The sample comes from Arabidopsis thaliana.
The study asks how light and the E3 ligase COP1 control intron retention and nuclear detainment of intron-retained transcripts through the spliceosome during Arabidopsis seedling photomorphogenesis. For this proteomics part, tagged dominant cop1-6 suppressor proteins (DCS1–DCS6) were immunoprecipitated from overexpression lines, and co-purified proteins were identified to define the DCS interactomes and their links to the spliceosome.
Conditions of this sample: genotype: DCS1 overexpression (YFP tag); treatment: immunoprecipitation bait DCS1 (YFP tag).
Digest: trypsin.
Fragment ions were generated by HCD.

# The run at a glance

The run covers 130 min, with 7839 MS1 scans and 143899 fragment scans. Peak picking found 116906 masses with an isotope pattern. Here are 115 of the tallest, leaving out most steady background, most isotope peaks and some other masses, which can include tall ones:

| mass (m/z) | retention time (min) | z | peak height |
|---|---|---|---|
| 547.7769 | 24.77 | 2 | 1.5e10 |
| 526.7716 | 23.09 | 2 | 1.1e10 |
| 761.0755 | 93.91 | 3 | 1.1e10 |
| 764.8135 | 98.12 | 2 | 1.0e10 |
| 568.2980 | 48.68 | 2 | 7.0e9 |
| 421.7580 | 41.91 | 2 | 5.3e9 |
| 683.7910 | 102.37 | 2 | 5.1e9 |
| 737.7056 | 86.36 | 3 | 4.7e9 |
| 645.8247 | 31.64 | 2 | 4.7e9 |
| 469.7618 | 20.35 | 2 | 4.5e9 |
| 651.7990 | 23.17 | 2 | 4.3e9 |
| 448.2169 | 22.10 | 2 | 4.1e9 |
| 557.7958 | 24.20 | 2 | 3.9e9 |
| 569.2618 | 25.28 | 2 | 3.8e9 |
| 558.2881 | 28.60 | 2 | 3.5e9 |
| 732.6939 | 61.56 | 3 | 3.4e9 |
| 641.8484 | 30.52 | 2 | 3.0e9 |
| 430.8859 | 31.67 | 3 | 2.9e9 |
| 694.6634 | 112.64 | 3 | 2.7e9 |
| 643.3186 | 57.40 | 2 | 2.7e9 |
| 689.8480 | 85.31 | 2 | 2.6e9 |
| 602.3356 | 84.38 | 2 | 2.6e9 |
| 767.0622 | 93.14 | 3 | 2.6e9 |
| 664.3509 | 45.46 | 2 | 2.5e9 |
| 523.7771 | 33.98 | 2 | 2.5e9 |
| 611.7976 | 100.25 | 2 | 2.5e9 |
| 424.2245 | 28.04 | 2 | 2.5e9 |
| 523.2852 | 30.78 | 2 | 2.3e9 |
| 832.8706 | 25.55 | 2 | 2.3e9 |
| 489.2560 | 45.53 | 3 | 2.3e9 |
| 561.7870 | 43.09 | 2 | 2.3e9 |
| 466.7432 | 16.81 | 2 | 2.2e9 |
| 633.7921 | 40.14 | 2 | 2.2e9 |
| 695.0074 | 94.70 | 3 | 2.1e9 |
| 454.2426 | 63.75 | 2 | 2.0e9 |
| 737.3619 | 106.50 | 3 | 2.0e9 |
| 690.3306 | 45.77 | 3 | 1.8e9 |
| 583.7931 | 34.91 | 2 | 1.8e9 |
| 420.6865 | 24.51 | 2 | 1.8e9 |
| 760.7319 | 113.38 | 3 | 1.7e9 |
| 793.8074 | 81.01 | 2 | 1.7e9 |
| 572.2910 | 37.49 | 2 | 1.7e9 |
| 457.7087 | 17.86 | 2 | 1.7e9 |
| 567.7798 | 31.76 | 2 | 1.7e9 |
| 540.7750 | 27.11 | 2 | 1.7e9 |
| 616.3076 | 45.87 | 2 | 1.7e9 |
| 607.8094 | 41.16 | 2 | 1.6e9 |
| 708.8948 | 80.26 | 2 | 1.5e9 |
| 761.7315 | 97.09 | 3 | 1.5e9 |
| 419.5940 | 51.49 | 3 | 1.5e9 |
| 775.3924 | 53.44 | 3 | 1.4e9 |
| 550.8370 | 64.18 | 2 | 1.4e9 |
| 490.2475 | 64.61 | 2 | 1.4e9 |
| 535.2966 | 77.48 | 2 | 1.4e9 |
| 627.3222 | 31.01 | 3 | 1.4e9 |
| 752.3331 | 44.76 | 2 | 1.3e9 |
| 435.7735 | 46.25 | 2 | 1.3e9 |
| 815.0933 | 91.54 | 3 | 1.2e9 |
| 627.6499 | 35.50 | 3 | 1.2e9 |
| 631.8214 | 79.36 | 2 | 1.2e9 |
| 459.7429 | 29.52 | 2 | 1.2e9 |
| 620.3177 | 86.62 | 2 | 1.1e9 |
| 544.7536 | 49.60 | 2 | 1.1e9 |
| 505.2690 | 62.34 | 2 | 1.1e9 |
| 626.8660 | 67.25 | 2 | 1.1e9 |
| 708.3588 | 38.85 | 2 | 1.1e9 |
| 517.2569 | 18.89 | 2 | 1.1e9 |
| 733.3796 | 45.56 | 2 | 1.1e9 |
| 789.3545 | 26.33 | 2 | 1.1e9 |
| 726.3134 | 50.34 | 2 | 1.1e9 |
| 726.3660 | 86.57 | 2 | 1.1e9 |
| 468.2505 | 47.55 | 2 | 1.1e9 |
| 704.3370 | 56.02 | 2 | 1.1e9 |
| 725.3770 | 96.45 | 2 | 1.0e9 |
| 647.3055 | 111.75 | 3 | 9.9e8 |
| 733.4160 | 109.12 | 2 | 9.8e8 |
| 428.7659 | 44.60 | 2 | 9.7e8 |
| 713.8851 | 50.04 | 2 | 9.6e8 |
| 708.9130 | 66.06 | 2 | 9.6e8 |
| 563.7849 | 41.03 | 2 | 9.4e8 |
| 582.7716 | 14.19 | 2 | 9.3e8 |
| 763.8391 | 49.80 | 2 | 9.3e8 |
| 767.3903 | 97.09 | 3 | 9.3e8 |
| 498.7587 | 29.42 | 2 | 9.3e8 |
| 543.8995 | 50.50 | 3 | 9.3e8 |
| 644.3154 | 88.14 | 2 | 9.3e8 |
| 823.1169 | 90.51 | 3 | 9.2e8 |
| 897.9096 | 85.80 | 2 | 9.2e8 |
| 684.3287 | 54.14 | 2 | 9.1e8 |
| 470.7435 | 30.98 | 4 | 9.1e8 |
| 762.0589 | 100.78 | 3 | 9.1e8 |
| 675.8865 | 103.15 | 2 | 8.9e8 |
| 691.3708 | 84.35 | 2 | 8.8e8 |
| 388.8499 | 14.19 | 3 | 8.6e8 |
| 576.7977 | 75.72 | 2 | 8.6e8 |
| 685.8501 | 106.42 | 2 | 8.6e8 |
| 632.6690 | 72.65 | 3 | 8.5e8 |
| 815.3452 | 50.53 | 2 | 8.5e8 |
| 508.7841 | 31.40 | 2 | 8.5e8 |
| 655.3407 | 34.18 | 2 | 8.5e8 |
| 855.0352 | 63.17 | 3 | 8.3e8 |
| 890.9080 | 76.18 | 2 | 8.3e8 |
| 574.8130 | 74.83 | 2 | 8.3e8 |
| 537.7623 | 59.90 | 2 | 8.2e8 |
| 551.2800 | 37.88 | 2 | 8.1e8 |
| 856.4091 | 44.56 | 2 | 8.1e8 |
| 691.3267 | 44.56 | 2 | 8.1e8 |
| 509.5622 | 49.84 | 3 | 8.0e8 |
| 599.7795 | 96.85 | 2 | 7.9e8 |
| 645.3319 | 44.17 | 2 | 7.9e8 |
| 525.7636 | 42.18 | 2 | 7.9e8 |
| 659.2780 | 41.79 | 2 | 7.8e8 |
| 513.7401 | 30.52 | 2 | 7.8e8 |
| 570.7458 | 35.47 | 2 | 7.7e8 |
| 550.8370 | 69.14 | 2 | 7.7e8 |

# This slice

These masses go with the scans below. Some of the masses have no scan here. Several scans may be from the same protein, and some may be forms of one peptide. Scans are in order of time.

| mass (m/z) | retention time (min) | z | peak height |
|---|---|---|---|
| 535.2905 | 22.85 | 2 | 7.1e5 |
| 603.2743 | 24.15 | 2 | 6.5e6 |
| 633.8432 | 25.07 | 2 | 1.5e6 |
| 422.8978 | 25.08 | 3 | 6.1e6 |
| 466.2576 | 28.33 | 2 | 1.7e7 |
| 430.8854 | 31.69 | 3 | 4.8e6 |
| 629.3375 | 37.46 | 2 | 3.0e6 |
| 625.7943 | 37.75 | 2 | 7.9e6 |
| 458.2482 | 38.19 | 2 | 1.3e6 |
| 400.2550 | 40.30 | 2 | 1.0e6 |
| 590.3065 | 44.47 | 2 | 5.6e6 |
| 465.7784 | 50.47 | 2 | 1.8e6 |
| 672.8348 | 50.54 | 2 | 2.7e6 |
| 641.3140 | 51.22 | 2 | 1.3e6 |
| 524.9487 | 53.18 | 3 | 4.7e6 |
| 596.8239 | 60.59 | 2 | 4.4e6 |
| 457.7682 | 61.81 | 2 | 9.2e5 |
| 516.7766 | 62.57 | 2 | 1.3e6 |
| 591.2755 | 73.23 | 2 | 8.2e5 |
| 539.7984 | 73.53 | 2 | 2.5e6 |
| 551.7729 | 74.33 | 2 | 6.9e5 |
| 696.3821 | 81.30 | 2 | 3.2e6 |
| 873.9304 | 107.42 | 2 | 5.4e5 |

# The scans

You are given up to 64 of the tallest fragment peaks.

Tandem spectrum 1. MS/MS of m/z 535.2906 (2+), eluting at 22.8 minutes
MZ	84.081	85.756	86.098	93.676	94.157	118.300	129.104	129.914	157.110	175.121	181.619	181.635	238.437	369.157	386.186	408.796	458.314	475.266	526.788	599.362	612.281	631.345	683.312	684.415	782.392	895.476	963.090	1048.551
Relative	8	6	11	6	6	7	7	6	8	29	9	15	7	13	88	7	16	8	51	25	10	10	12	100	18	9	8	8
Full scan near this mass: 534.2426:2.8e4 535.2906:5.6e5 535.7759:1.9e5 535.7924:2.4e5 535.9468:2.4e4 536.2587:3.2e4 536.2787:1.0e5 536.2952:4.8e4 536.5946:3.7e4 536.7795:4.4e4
Interpretation: RNDPEAVIR
Chance of being right: 0.99
Runners-up: none
Source protein: ATP-dependent zinc metalloprotease FTSH 4, mitochondrial (FTSH4, O80983)
Peak labels:
684.415: y6
386.186: b3
526.788: parent-NH3^2
175.121: y1
782.392: b7
458.314: y4
369.157: b3-NH3
683.312: b6
86.098: Imm-L/I
612.281: b5
895.476: b8
157.110: y1-H2O

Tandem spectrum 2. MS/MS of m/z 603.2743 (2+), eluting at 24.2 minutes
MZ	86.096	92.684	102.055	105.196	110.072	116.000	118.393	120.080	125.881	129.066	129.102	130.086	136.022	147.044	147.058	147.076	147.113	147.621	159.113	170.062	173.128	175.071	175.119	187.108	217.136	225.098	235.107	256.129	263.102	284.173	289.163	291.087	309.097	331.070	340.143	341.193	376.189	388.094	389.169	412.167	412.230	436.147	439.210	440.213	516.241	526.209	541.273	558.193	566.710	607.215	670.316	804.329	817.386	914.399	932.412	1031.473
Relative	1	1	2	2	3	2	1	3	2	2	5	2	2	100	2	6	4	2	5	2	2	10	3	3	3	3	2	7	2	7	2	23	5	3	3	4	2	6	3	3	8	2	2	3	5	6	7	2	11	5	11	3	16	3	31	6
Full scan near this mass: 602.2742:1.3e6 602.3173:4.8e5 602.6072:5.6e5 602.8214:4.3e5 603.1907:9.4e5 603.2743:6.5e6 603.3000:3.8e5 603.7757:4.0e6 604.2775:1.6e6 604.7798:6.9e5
Interpretation: SSVDFEEAGHK
Chance of being right: 0.99
Runners-up: none
Source protein: At1g80930/F23A5_23 (At1g80930, Q9SAG7)
Peak labels:
932.412: y8
817.386: y7
670.316: y6
175.071: b2
412.230: y4
256.129: b3-H2O
541.273: y5
284.173: y2
1031.473: y9
147.076: a2
516.241: y9^2
129.102: y1-H2O
147.113: y1
341.193: y3
389.169: b4
120.080: Imm-F
110.072: Imm-H
914.399: y8-H2O
102.055: Imm-E
130.086: y1-NH3

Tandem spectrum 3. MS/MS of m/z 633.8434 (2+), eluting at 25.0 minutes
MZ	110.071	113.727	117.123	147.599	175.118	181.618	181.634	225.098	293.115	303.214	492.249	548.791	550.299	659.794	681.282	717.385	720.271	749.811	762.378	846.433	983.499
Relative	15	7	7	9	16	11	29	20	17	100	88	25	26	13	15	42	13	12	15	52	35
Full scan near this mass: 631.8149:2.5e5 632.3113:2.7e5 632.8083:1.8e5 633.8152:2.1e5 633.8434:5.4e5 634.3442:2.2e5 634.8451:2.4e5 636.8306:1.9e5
Interpretation: GILHEGEIDKR
Chance of being right: 0.99
Runners-up: none
Source protein: At1g80930/F23A5_23 (At1g80930, Q9SAG7)
Peak labels:
303.214: y2
492.249: y8^2
846.433: y7
717.385: y6
983.499: y8
550.299: b5
548.791: y9^2
175.118: y1
110.071: Imm-H

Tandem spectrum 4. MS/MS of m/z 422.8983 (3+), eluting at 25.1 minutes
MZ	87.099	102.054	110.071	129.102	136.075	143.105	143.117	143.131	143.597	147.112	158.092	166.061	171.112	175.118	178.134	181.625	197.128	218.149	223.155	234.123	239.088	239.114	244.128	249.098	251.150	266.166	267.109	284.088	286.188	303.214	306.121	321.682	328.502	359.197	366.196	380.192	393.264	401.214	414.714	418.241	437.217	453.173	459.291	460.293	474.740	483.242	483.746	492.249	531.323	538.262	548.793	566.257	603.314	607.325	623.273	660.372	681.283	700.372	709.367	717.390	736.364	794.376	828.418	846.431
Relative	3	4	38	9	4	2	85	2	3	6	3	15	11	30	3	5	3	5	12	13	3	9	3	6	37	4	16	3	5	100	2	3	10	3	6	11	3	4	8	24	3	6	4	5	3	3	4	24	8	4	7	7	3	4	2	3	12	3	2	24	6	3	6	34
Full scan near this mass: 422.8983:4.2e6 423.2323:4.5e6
Same neutral mass as scan 3, at another charge and at about the same time. The peaks in common include scan 3's y1, y2, y6, y7, y8^2 and y9^2.
Interpretation: GILHEGEIDKR
Chance of being right: 0.99
Runners-up: none
Source protein: At1g80930/F23A5_23 (At1g80930, Q9SAG7)
Peak labels:
303.214: y2
143.117: a2
110.071: Imm-H
251.150: internal LH
846.431: y7
175.118: y1
492.249: y8^2
717.390: y6
418.241: y3
267.109: internal HE
223.155: internal LH-CO
380.192: internal LHE
171.112: b2
328.502: y8^3
239.114: internal HE-CO
414.714: y7-H2O^2
531.323: y4
548.793: y9^2
828.418: y7-H2O
453.173: internal HEGE
249.098: internal HE-H2O
366.196: y9^3
736.364: b7
286.188: y2-NH3
102.054: Imm-E
607.325: b6
401.214: y3-NH3
266.166: y4^2
321.682: y5-H2O^2
700.372: y6-NH3
143.597: y2-NH3^2
158.092: y1-NH3
483.242: y8-H2O^2
244.128: internal DK
660.372: y5
437.217: internal LHEG
359.197: y6^2

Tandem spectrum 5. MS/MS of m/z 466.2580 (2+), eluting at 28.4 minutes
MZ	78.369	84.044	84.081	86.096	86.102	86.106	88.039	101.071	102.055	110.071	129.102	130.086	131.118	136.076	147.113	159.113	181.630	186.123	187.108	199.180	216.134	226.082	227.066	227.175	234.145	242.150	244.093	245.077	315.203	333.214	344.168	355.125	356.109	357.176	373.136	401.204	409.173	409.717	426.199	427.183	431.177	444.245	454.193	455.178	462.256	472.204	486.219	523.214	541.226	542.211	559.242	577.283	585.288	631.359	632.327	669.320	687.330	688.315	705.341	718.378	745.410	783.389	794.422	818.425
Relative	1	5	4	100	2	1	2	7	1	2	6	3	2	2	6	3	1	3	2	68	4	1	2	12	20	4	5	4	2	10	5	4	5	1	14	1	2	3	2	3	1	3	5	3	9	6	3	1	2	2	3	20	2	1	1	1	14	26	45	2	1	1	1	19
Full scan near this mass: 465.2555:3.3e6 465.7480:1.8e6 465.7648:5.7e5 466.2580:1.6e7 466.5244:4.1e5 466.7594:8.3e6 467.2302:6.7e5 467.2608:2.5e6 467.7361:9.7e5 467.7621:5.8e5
Interpretation: LDQIEVSK
Chance of being right: 0.95
Runners-up: none
Source protein: F-box protein At1g10895 (At1g10895, P0CB27) (or a close relative)
Peak labels:
86.096: Imm-L/I
234.145: y2
818.425: y7
333.214: y3
462.256: y4
101.071: Imm-Q
147.113: y1
129.102: y1-H2O
84.044: Imm-E-H2O
216.134: y2-H2O
84.081: Imm-K-NH3
486.219: internal DQIE
409.717: y7^2
444.245: y4-H2O
130.086: y1-NH3
315.203: y3-H2O
88.039: Imm-D
357.176: b3
401.204: y7-NH3^2
102.055: Imm-E

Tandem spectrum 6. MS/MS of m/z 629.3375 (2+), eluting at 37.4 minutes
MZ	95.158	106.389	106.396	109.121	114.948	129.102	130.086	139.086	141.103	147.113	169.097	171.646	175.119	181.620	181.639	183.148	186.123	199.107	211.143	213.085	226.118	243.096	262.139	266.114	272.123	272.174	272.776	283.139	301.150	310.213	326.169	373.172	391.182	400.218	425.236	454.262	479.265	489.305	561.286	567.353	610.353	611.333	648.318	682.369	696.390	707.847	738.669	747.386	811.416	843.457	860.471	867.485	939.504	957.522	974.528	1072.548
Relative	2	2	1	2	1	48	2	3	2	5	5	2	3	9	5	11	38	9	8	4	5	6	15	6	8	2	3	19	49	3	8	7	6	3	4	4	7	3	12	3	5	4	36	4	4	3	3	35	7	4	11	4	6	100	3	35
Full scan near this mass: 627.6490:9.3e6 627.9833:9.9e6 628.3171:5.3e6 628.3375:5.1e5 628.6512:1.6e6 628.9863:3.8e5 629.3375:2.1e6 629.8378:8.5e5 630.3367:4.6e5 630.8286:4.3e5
Interpretation: GKDPIVSGIEDK
Chance of being right: 0.99
Runners-up: none
Source protein: Prolyl 4-hydroxylase 2 (P4H2, F4JAU3) (or a close relative)
Peak labels:
957.522: y9
301.150: b3
129.102: y1-H2O
186.123: b2
648.318: y6
747.386: y7
1072.548: y10
283.139: b3-H2O
262.139: y2
561.286: y5
183.148: internal PI-CO
860.471: y8
211.143: internal PI
326.169: internal DPI
373.172: y3-H2O
479.265: y9^2
391.182: y3
939.504: y9-H2O
147.113: y1
169.097: b2-NH3
610.353: b6
867.485: b9
213.085: internal DP
425.236: internal DPIV
454.262: internal KDPI
310.213: internal PIV
130.086: y1-NH3

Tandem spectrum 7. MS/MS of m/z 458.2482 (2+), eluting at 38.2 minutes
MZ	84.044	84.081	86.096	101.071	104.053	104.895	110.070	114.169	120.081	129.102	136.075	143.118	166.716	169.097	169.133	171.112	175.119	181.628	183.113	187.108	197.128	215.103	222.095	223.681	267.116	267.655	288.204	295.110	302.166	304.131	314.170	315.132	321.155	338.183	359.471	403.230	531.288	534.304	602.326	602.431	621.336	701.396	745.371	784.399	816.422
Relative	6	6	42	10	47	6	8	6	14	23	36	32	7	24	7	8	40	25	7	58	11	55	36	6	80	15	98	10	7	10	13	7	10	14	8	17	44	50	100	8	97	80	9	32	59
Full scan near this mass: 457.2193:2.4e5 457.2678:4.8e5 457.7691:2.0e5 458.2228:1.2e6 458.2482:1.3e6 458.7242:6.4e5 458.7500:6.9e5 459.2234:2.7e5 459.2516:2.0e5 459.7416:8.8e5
Interpretation: VDVAQDLR
Chance of being right: 0.99
Runners-up: none
Source protein: Conserved oligomeric Golgi complex subunit 7 (COG7, Q9FGN0)
Peak labels:
602.326: y5
288.204: y2
701.396: y6
816.422: y7
187.108: a2
215.103: b2
531.288: y4
86.096: Imm-L/I
175.119: y1
143.118: internal VA-CO
403.230: y3
314.170: b3
101.071: Imm-Q
171.112: internal VA
315.132: internal AQD
84.044: Imm-Q-NH3

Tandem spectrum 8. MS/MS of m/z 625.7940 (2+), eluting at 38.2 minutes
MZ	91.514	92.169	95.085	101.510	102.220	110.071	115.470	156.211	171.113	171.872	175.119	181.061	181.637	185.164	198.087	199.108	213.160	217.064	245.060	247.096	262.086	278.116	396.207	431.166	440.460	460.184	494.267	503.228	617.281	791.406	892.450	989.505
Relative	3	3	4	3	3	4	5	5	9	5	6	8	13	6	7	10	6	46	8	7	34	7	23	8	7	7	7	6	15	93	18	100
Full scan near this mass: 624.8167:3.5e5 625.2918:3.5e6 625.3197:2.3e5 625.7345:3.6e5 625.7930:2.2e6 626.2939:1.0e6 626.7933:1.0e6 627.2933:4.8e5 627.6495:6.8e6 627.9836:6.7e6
Interpretation: M[+15.9949]NPTPAETFAR
Chance of being right: 0.99
Runners-up: none
Source protein: hypothetical protein (AT9943_LOCUS18768, A0A7G2F6F4)
Peak labels:
989.505: y9
791.406: y7
262.086: b2
396.207: y7^2
892.450: y8
617.281: parent-NH3^2
199.108: internal PT
171.113: internal PT-CO
245.060: b2-NH3
198.087: b2-CH4SO
460.184: b4
494.267: y4
175.119: y1

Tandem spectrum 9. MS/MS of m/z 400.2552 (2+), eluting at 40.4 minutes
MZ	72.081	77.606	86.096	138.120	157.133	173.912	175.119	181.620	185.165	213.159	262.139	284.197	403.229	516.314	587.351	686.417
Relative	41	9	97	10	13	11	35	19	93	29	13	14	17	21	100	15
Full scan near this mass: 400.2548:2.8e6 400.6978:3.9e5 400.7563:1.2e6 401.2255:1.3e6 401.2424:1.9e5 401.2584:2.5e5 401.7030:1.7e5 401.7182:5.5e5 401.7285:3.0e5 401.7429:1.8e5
Interpretation: LVAIVER
Chance of being right: 0.98
Runners-up: none
Source protein: 26S proteasome non-ATPase regulatory subunit 1 homolog B (RPN2B, Q9MAT0)
Peak labels:
587.351: y5
86.096: Imm-L/I
185.165: a2
72.081: Imm-V
175.119: y1
213.159: b2
516.314: y4
403.229: y3
686.417: y6
284.197: b3

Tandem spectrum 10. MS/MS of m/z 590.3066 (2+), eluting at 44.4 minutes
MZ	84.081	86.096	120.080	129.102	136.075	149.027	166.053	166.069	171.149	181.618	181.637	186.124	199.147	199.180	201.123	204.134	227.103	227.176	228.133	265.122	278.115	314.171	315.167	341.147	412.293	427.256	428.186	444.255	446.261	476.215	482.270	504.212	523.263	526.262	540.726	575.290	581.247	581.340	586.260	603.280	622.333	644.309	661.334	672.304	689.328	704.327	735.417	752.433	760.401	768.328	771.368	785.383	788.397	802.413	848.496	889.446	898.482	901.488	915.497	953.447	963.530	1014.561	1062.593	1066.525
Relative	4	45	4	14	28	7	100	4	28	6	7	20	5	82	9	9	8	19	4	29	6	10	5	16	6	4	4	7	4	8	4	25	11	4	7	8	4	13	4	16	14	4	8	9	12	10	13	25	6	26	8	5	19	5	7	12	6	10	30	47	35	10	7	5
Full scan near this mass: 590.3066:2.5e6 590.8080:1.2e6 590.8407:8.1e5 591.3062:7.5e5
Interpretation: IIGKPENYVM[+15.9949]
Chance of being right: 0.99
Runners-up: none
Source protein: hypothetical protein (AT9943_LOCUS18056, A0A7G2F4B9)
Peak labels:
166.053: y1
199.180: a2
953.447: y8
86.096: Imm-L/I
915.497: b8
265.122: y2
136.075: Imm-Y
768.328: y6
752.433: b7
504.212: internal PENY
186.124: internal GK
227.176: b2
341.147: internal PEN
603.280: internal PENYV
889.446: y8-CH4SO
1014.561: b9
704.327: y6-CH4SO
201.123: y2-CH4SO
227.103: internal PE
278.115: internal NY
412.293: b4
1066.525: y9
84.081: Imm-K-NH3
428.186: y3

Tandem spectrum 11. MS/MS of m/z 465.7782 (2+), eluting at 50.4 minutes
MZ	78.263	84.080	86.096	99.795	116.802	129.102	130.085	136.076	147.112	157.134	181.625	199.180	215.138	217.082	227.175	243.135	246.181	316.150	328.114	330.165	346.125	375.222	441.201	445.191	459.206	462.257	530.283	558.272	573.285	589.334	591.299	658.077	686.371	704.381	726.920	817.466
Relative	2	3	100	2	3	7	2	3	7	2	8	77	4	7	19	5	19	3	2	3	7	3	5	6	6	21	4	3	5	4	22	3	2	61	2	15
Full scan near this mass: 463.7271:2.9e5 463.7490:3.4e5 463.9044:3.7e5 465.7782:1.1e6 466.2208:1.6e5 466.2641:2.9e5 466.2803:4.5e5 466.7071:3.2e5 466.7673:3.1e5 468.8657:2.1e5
Interpretation: LLIESEVK
Chance of being right: 0.99
Runners-up: none
Source protein: ATP-dependent zinc metalloprotease FTSH 4, mitochondrial (FTSH4, O80983)
Peak labels:
86.096: Imm-L/I
199.180: a2
704.381: y6
591.299: y5
462.257: y4
227.175: b2
246.181: y2
817.466: y7
346.125: internal ESE
147.112: y1
217.082: internal ES
129.102: y1-H2O
445.191: internal ESEV
459.206: internal IESE
243.135: internal IE
573.285: y5-H2O
215.138: internal IE-CO
84.080: Imm-K-NH3
316.150: internal SEV
330.165: internal IES
375.222: y3
130.085: y1-NH3
686.371: y6-H2O
328.114: internal ESE-H2O

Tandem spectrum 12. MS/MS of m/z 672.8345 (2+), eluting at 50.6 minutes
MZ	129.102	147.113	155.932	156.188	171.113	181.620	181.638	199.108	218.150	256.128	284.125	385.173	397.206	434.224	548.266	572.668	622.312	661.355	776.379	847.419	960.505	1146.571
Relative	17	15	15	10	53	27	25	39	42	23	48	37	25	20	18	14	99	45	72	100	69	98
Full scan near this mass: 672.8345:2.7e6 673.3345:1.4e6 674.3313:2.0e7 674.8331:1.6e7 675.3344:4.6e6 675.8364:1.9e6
Interpretation: TPGELADLNTDAK
Chance of being right: 0.99
Runners-up: none
Source protein: hypothetical protein (At3g09890, A0A384KNF9)
Peak labels:
847.419: y8
622.312: y12^2
1146.571: y11
776.379: y7
960.505: y9
171.113: a2
284.125: internal PGE
661.355: y6
218.150: y2
199.108: b2
385.173: b4
397.206: internal PGEL
256.128: b3
434.224: y4
548.266: y5
129.102: y1-H2O
147.113: y1

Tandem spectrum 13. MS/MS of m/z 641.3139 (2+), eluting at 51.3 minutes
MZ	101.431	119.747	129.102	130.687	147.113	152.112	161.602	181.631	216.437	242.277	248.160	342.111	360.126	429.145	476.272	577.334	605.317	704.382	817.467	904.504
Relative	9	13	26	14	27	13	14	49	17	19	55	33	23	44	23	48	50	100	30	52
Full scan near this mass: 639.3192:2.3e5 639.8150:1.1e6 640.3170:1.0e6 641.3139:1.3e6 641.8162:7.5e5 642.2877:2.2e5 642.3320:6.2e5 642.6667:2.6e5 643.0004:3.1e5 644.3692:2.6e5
Interpretation: ETM[+15.9949]SIVELDTK
Chance of being right: 0.99
Runners-up: none
Source protein: Small ribosomal subunit protein eS19y (RPS19B, Q9LF30)
Peak labels:
704.382: y6
248.160: y2
904.504: y8
605.317: y5
817.467: y7
147.113: y1
129.102: y1-H2O
360.126: b3-H2O
476.272: y4

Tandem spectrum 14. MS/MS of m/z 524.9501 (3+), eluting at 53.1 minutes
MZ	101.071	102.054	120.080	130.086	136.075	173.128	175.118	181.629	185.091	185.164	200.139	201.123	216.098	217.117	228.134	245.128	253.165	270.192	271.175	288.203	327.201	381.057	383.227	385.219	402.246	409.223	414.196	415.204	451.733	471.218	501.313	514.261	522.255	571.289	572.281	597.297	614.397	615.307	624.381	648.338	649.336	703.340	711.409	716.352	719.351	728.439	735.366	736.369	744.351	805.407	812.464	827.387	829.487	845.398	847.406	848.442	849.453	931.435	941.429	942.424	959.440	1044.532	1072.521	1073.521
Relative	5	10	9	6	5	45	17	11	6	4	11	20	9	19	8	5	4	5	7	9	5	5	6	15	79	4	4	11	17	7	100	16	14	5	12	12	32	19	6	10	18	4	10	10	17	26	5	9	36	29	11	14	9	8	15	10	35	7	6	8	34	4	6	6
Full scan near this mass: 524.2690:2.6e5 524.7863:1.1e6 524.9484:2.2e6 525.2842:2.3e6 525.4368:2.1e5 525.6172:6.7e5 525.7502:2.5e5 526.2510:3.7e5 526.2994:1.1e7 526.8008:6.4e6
Interpretation: IRDETETNLVNLR
Chance of being right: 0.99
Runners-up: none
Source protein: At1g80930/F23A5_23 (At1g80930, Q9SAG7)
Peak labels:
501.313: y4
402.246: y3
744.351: b6
959.440: b8
614.397: y5
728.439: y6
615.307: b5
175.118: y1
514.261: b4
385.219: b3
827.387: b7-H2O
597.297: b5-H2O
200.139: internal NL-CO
812.464: y7-NH3
102.054: Imm-E
716.352: a6
711.409: y6-NH3
216.098: internal TN
829.487: y7
288.203: y2
845.398: b7
228.134: internal NL
471.218: b8-H2O^2
271.175: y2-NH3
941.429: b8-H2O
1073.521: b9 13C
1072.521: b9
270.192: b2
327.201: internal NLV
414.196: b7-H2O^2
1044.532: a9
253.165: b2-NH3

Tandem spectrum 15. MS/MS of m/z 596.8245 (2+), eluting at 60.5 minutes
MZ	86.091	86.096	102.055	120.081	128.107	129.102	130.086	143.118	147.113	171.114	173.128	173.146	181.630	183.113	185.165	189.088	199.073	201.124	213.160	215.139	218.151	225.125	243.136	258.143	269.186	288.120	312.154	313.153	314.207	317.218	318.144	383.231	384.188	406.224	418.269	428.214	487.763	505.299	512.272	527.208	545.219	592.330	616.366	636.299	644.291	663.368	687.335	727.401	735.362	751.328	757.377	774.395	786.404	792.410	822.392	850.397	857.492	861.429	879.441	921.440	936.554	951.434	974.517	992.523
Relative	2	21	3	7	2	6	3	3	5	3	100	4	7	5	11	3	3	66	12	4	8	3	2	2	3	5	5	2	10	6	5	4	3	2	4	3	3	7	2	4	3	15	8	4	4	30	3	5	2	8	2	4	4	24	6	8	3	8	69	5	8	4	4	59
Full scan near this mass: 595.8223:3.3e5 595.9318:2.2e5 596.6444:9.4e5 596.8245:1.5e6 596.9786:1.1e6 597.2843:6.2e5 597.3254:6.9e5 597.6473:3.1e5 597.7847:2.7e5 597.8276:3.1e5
Interpretation: SILSEASSTVAK
Chance of being right: 0.99
Runners-up: none
Source protein: hypothetical protein (AT9943_LOCUS18056, A0A7G2F4B9)
Peak labels:
173.128: a2
879.441: y9
201.124: b2
992.523: y10
663.368: y7
792.410: y8
86.096: Imm-L/I
592.330: y6
314.207: b3
218.151: y2
861.429: y9-H2O
505.299: y5
317.218: y3
129.102: y1-H2O
147.113: y1
183.113: b2-H2O
288.120: internal SEA
418.269: y4
774.395: y8-H2O
974.517: y10-H2O
383.231: b4-H2O
189.088: internal ST
102.055: Imm-E
130.086: y1-NH3
171.114: internal VA
487.763: y10-H2O^2
143.118: internal VA-CO
512.272: b5-H2O
757.377: b8-H2O

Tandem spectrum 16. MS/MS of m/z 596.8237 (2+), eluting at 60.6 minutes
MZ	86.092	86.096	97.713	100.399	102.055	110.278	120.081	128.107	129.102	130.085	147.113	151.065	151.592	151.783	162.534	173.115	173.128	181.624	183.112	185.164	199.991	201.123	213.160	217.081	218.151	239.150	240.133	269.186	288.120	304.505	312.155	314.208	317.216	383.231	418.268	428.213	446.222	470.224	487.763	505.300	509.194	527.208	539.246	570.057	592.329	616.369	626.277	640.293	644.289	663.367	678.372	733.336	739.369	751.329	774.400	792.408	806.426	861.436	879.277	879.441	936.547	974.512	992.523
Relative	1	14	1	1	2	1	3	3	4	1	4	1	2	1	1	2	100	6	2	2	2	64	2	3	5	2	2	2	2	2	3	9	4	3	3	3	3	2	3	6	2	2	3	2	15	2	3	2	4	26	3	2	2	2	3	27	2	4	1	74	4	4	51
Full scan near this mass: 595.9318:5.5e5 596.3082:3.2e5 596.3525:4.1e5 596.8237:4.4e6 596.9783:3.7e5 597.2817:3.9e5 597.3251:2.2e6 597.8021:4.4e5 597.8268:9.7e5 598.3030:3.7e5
Same precursor as scan 15 and at about the same time. Shared peaks include that scan's y3, y4, y5, y6, y7, y8, y9 and y10.
Interpretation: SILSEASSTVAK
Chance of being right: 0.99
Runners-up: none
Source protein: hypothetical protein (AT9943_LOCUS18056, A0A7G2F4B9)
Peak labels:
173.128: a2
879.441: y9
201.123: b2
992.523: y10
792.408: y8
663.367: y7
592.329: y6
86.096: Imm-L/I
314.208: b3
505.300: y5
218.151: y2
974.512: y10-H2O
129.102: y1-H2O
147.113: y1
317.216: y3
861.436: y9-H2O
418.268: y4
217.081: internal SE
487.763: y10-H2O^2
774.400: y8-H2O
383.231: b4-H2O
288.120: internal SEA
183.112: b2-H2O
102.055: Imm-E
130.085: y1-NH3

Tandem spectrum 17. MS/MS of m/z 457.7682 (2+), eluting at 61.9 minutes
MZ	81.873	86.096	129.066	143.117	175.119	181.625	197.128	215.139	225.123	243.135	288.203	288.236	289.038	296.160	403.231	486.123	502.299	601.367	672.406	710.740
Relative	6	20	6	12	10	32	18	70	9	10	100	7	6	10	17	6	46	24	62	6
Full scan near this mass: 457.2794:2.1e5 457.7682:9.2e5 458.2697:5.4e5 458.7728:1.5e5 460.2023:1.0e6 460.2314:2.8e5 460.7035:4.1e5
Interpretation: EIAVVDLR
Chance of being right: 0.99
Runners-up: none
Source protein: Conserved oligomeric Golgi complex subunit 7 (COG7, Q9FGN0)
Peak labels:
288.203: y2
215.139: a2
672.406: y6
502.299: y4
601.367: y5
86.096: Imm-L/I
403.231: y3
175.119: y1
243.135: b2
296.160: b3-H2O
225.123: b2-H2O

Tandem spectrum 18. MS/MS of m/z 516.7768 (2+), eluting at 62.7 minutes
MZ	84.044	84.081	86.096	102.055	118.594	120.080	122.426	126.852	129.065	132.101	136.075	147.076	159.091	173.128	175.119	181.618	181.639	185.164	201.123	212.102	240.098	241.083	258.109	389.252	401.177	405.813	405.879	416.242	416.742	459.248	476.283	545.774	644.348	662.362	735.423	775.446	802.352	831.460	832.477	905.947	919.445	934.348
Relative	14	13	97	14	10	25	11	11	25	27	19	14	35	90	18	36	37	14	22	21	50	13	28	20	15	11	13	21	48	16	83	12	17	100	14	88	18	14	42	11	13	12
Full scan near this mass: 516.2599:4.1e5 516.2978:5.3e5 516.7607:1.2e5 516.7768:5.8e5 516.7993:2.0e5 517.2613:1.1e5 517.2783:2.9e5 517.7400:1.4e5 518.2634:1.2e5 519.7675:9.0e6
Interpretation: EQLWSTIR
Chance of being right: 0.99
Runners-up: none
Source protein: ATP-dependent zinc metalloprotease FTSH 4, mitochondrial (FTSH4, O80983)
Peak labels:
662.362: y5
86.096: Imm-L/I
775.446: y6
476.283: y4
240.098: b2-H2O
159.091: Imm-W
258.109: b2
389.252: y3
175.119: y1
644.348: y5-H2O
102.055: a1
84.044: Imm-E-H2O
241.083: b2-NH3

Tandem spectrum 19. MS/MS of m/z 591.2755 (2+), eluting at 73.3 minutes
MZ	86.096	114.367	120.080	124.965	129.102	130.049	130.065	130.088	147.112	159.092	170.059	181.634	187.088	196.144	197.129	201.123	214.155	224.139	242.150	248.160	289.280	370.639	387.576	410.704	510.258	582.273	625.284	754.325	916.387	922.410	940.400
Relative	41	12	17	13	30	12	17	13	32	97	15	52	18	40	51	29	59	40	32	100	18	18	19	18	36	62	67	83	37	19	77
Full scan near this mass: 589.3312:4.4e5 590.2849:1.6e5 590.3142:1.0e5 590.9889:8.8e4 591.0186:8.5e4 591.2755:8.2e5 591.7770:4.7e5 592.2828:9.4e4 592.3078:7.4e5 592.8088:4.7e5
Interpretation: QLWEDFDTK
Chance of being right: 0.99
Runners-up: none
Source protein: Conserved oligomeric Golgi complex subunit 7 (COG7, Q9FGN0)
Peak labels:
248.160: y2
159.092: Imm-W
754.325: y6
940.400: y7
625.284: y5
582.273: parent-H2O^2
214.155: a2
86.096: Imm-L/I
224.139: b2-H2O
916.387: b7-H2O
510.258: y4
242.150: b2
147.112: y1
129.102: y1-H2O
120.080: Imm-F
130.088: y1-NH3

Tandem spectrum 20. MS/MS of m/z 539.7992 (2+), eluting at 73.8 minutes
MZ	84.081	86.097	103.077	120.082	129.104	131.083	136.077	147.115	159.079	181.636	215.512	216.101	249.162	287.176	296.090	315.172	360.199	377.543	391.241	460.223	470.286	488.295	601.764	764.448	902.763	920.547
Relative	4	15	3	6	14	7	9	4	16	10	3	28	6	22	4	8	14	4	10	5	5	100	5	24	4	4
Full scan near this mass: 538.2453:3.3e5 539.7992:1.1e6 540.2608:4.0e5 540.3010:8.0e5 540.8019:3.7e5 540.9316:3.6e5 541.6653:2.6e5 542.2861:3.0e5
Interpretation: TGGVYIPPFK
Chance of being right: 0.99
Runners-up: none
Source protein: At1g80930/F23A5_23 (At1g80930, Q9SAG7)
Peak labels:
488.295: y4
216.101: b3
764.448: y6
287.176: a4
159.079: b2
86.097: Imm-L/I
129.104: y1-H2O
391.241: y3
136.077: Imm-Y
315.172: b4
131.083: a2
120.082: Imm-F
460.223: b5-H2O
470.286: y4-H2O
84.081: Imm-K-NH3
920.547: y8
147.115: y1

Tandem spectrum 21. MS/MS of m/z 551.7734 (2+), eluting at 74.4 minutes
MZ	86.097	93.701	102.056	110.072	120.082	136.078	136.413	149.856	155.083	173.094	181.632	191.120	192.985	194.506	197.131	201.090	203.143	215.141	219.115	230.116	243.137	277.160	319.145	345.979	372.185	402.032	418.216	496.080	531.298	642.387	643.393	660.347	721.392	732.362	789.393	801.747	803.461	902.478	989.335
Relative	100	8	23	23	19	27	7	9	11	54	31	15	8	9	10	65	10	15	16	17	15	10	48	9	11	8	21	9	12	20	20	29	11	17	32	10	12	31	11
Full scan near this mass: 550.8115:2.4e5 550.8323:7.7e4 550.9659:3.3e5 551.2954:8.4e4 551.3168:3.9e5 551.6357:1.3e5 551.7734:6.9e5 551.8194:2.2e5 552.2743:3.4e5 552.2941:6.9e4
Interpretation: AELEEIVHY
Chance of being right: 0.99
Runners-up: none
Source protein: ATP-dependent zinc metalloprotease FTSH 4, mitochondrial (FTSH4, O80983)
Peak labels:
86.097: Imm-L/I
201.090: b2
173.094: a2
319.145: y2
789.393: y6
902.478: y7
660.347: y5
136.078: Imm-Y
110.072: Imm-H
102.056: Imm-E
418.216: y3
243.137: internal EL
215.141: internal EL-CO
531.298: y4
372.185: internal ELE

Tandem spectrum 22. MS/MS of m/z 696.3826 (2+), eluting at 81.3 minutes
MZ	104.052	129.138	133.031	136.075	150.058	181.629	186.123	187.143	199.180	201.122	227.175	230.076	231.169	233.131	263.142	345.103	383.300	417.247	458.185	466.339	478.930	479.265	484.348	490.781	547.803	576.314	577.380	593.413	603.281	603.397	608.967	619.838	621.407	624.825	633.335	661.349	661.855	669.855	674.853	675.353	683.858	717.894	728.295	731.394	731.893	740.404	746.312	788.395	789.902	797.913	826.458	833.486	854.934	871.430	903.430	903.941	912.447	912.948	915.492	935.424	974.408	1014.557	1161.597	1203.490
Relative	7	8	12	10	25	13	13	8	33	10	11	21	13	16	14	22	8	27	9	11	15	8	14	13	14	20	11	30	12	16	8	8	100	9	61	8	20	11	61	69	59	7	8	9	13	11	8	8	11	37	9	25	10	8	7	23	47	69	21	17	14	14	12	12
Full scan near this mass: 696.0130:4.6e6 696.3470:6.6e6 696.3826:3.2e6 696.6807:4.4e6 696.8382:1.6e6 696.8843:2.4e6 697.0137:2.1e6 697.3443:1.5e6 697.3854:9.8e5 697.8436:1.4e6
Relative to scan 10, the neutral mass is about 212.15 Da heavier. The peaks in common include that scan's b2, b8 and b9.
Interpretation: IIGKPENYVM[+15.9949]IV
Chance of being right: 0.55
Runners-up: none
Source protein: hypothetical protein (AT9943_LOCUS18056, A0A7G2F4B9), if the peptide is right
Peak labels:
199.180: a2
915.492: b8
1014.557: b9
231.169: y2
1161.597: b10
227.175: b2
136.075: Imm-Y
104.052: Imm-M

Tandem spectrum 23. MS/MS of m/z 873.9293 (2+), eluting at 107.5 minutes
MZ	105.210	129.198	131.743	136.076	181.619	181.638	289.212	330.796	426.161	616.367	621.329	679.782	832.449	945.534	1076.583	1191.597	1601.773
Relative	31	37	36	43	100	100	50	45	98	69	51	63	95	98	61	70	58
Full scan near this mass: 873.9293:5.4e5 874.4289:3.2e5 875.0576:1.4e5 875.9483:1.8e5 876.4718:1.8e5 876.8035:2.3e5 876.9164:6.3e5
Interpretation: QEQGLDMISEGLDALK
Chance of being right: 0.90
Runners-up: none
Source protein: Syntaxin-71 (SYP71, Q9SF29)
Peak labels:
945.534: y9
426.161: b4-NH3
832.449: y8
1191.597: y11
616.367: y6
1076.583: y10
1601.773: y15-NH3

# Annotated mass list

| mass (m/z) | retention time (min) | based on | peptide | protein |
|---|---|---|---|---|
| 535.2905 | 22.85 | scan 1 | RNDPEAVIR | FTSH4 |
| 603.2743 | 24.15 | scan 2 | SSVDFEEAGHK | At1g80930/F23A5_23 (Q9SAG7) |
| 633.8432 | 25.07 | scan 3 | GILHEGEIDKR | At1g80930/F23A5_23 (Q9SAG7) |
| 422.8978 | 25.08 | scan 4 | GILHEGEIDKR | At1g80930/F23A5_23 (Q9SAG7) |
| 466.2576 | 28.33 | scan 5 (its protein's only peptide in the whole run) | LDQIEVSK | At1g10895 (or a close relative) (rests on one peptide) |
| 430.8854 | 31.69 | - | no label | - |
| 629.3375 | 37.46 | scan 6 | GKDPIVSGIEDK | P4H2 (or a close relative) |
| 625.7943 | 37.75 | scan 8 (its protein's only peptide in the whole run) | M[+15.9949]NPTPAETFAR | hypothetical protein (A0A7G2F6F4) (rests on one peptide) |
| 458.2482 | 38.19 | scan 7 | VDVAQDLR | COG7 |
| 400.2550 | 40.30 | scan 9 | LVAIVER | RPN2B |
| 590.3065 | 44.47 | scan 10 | IIGKPENYVM[+15.9949] | hypothetical protein (A0A7G2F4B9) |
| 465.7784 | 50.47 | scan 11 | LLIESEVK | FTSH4 |
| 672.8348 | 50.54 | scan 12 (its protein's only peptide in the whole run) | TPGELADLNTDAK | hypothetical protein (A0A384KNF9) (rests on one peptide) |
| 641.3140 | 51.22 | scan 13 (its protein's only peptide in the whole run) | ETM[+15.9949]SIVELDTK | RPS19B (rests on one peptide) |
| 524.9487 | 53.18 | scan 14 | IRDETETNLVNLR | At1g80930/F23A5_23 (Q9SAG7) |
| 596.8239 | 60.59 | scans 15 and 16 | SILSEASSTVAK | hypothetical protein (A0A7G2F4B9) |
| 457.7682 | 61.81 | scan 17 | EIAVVDLR | COG7 |
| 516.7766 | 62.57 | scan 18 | EQLWSTIR | FTSH4 |
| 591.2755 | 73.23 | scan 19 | QLWEDFDTK | COG7 |
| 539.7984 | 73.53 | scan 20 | TGGVYIPPFK | At1g80930/F23A5_23 (Q9SAG7) |
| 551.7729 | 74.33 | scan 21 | AELEEIVHY | FTSH4 |
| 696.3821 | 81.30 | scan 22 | IIGKPENYVM[+15.9949]IV (uncertain) | hypothetical protein (A0A7G2F4B9), if the peptide is right |
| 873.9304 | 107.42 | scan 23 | QEQGLDMISEGLDALK | SYP71 |

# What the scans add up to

- Scans 1, 11, 18 and 21: 4 peptides of ATP-dependent zinc metalloprotease FTSH 4, mitochondrial (FTSH4, O80983). These scans cover residues 82-90, 178-185, 237-245 and 605-612 of its 717 residues.
- Scans 2, 3, 4, 14 and 20: 4 peptides of At1g80930/F23A5_23 (At1g80930, Q9SAG7). These scans cover residues 329-338, 521-531, 639-651 and 660-670 of its 900 residues.
- Scans 7, 17 and 19: 3 peptides of Conserved oligomeric Golgi complex subunit 7 (COG7, Q9FGN0). These scans cover residues 200-207, 233-241 and 420-427 of its 836 residues.
- Scans 10, 15 and 16: 2 peptides of hypothetical protein (AT9943_LOCUS18056, A0A7G2F4B9). These scans cover residues 613-634 of its 709 residues. Scan 22 may belong here too.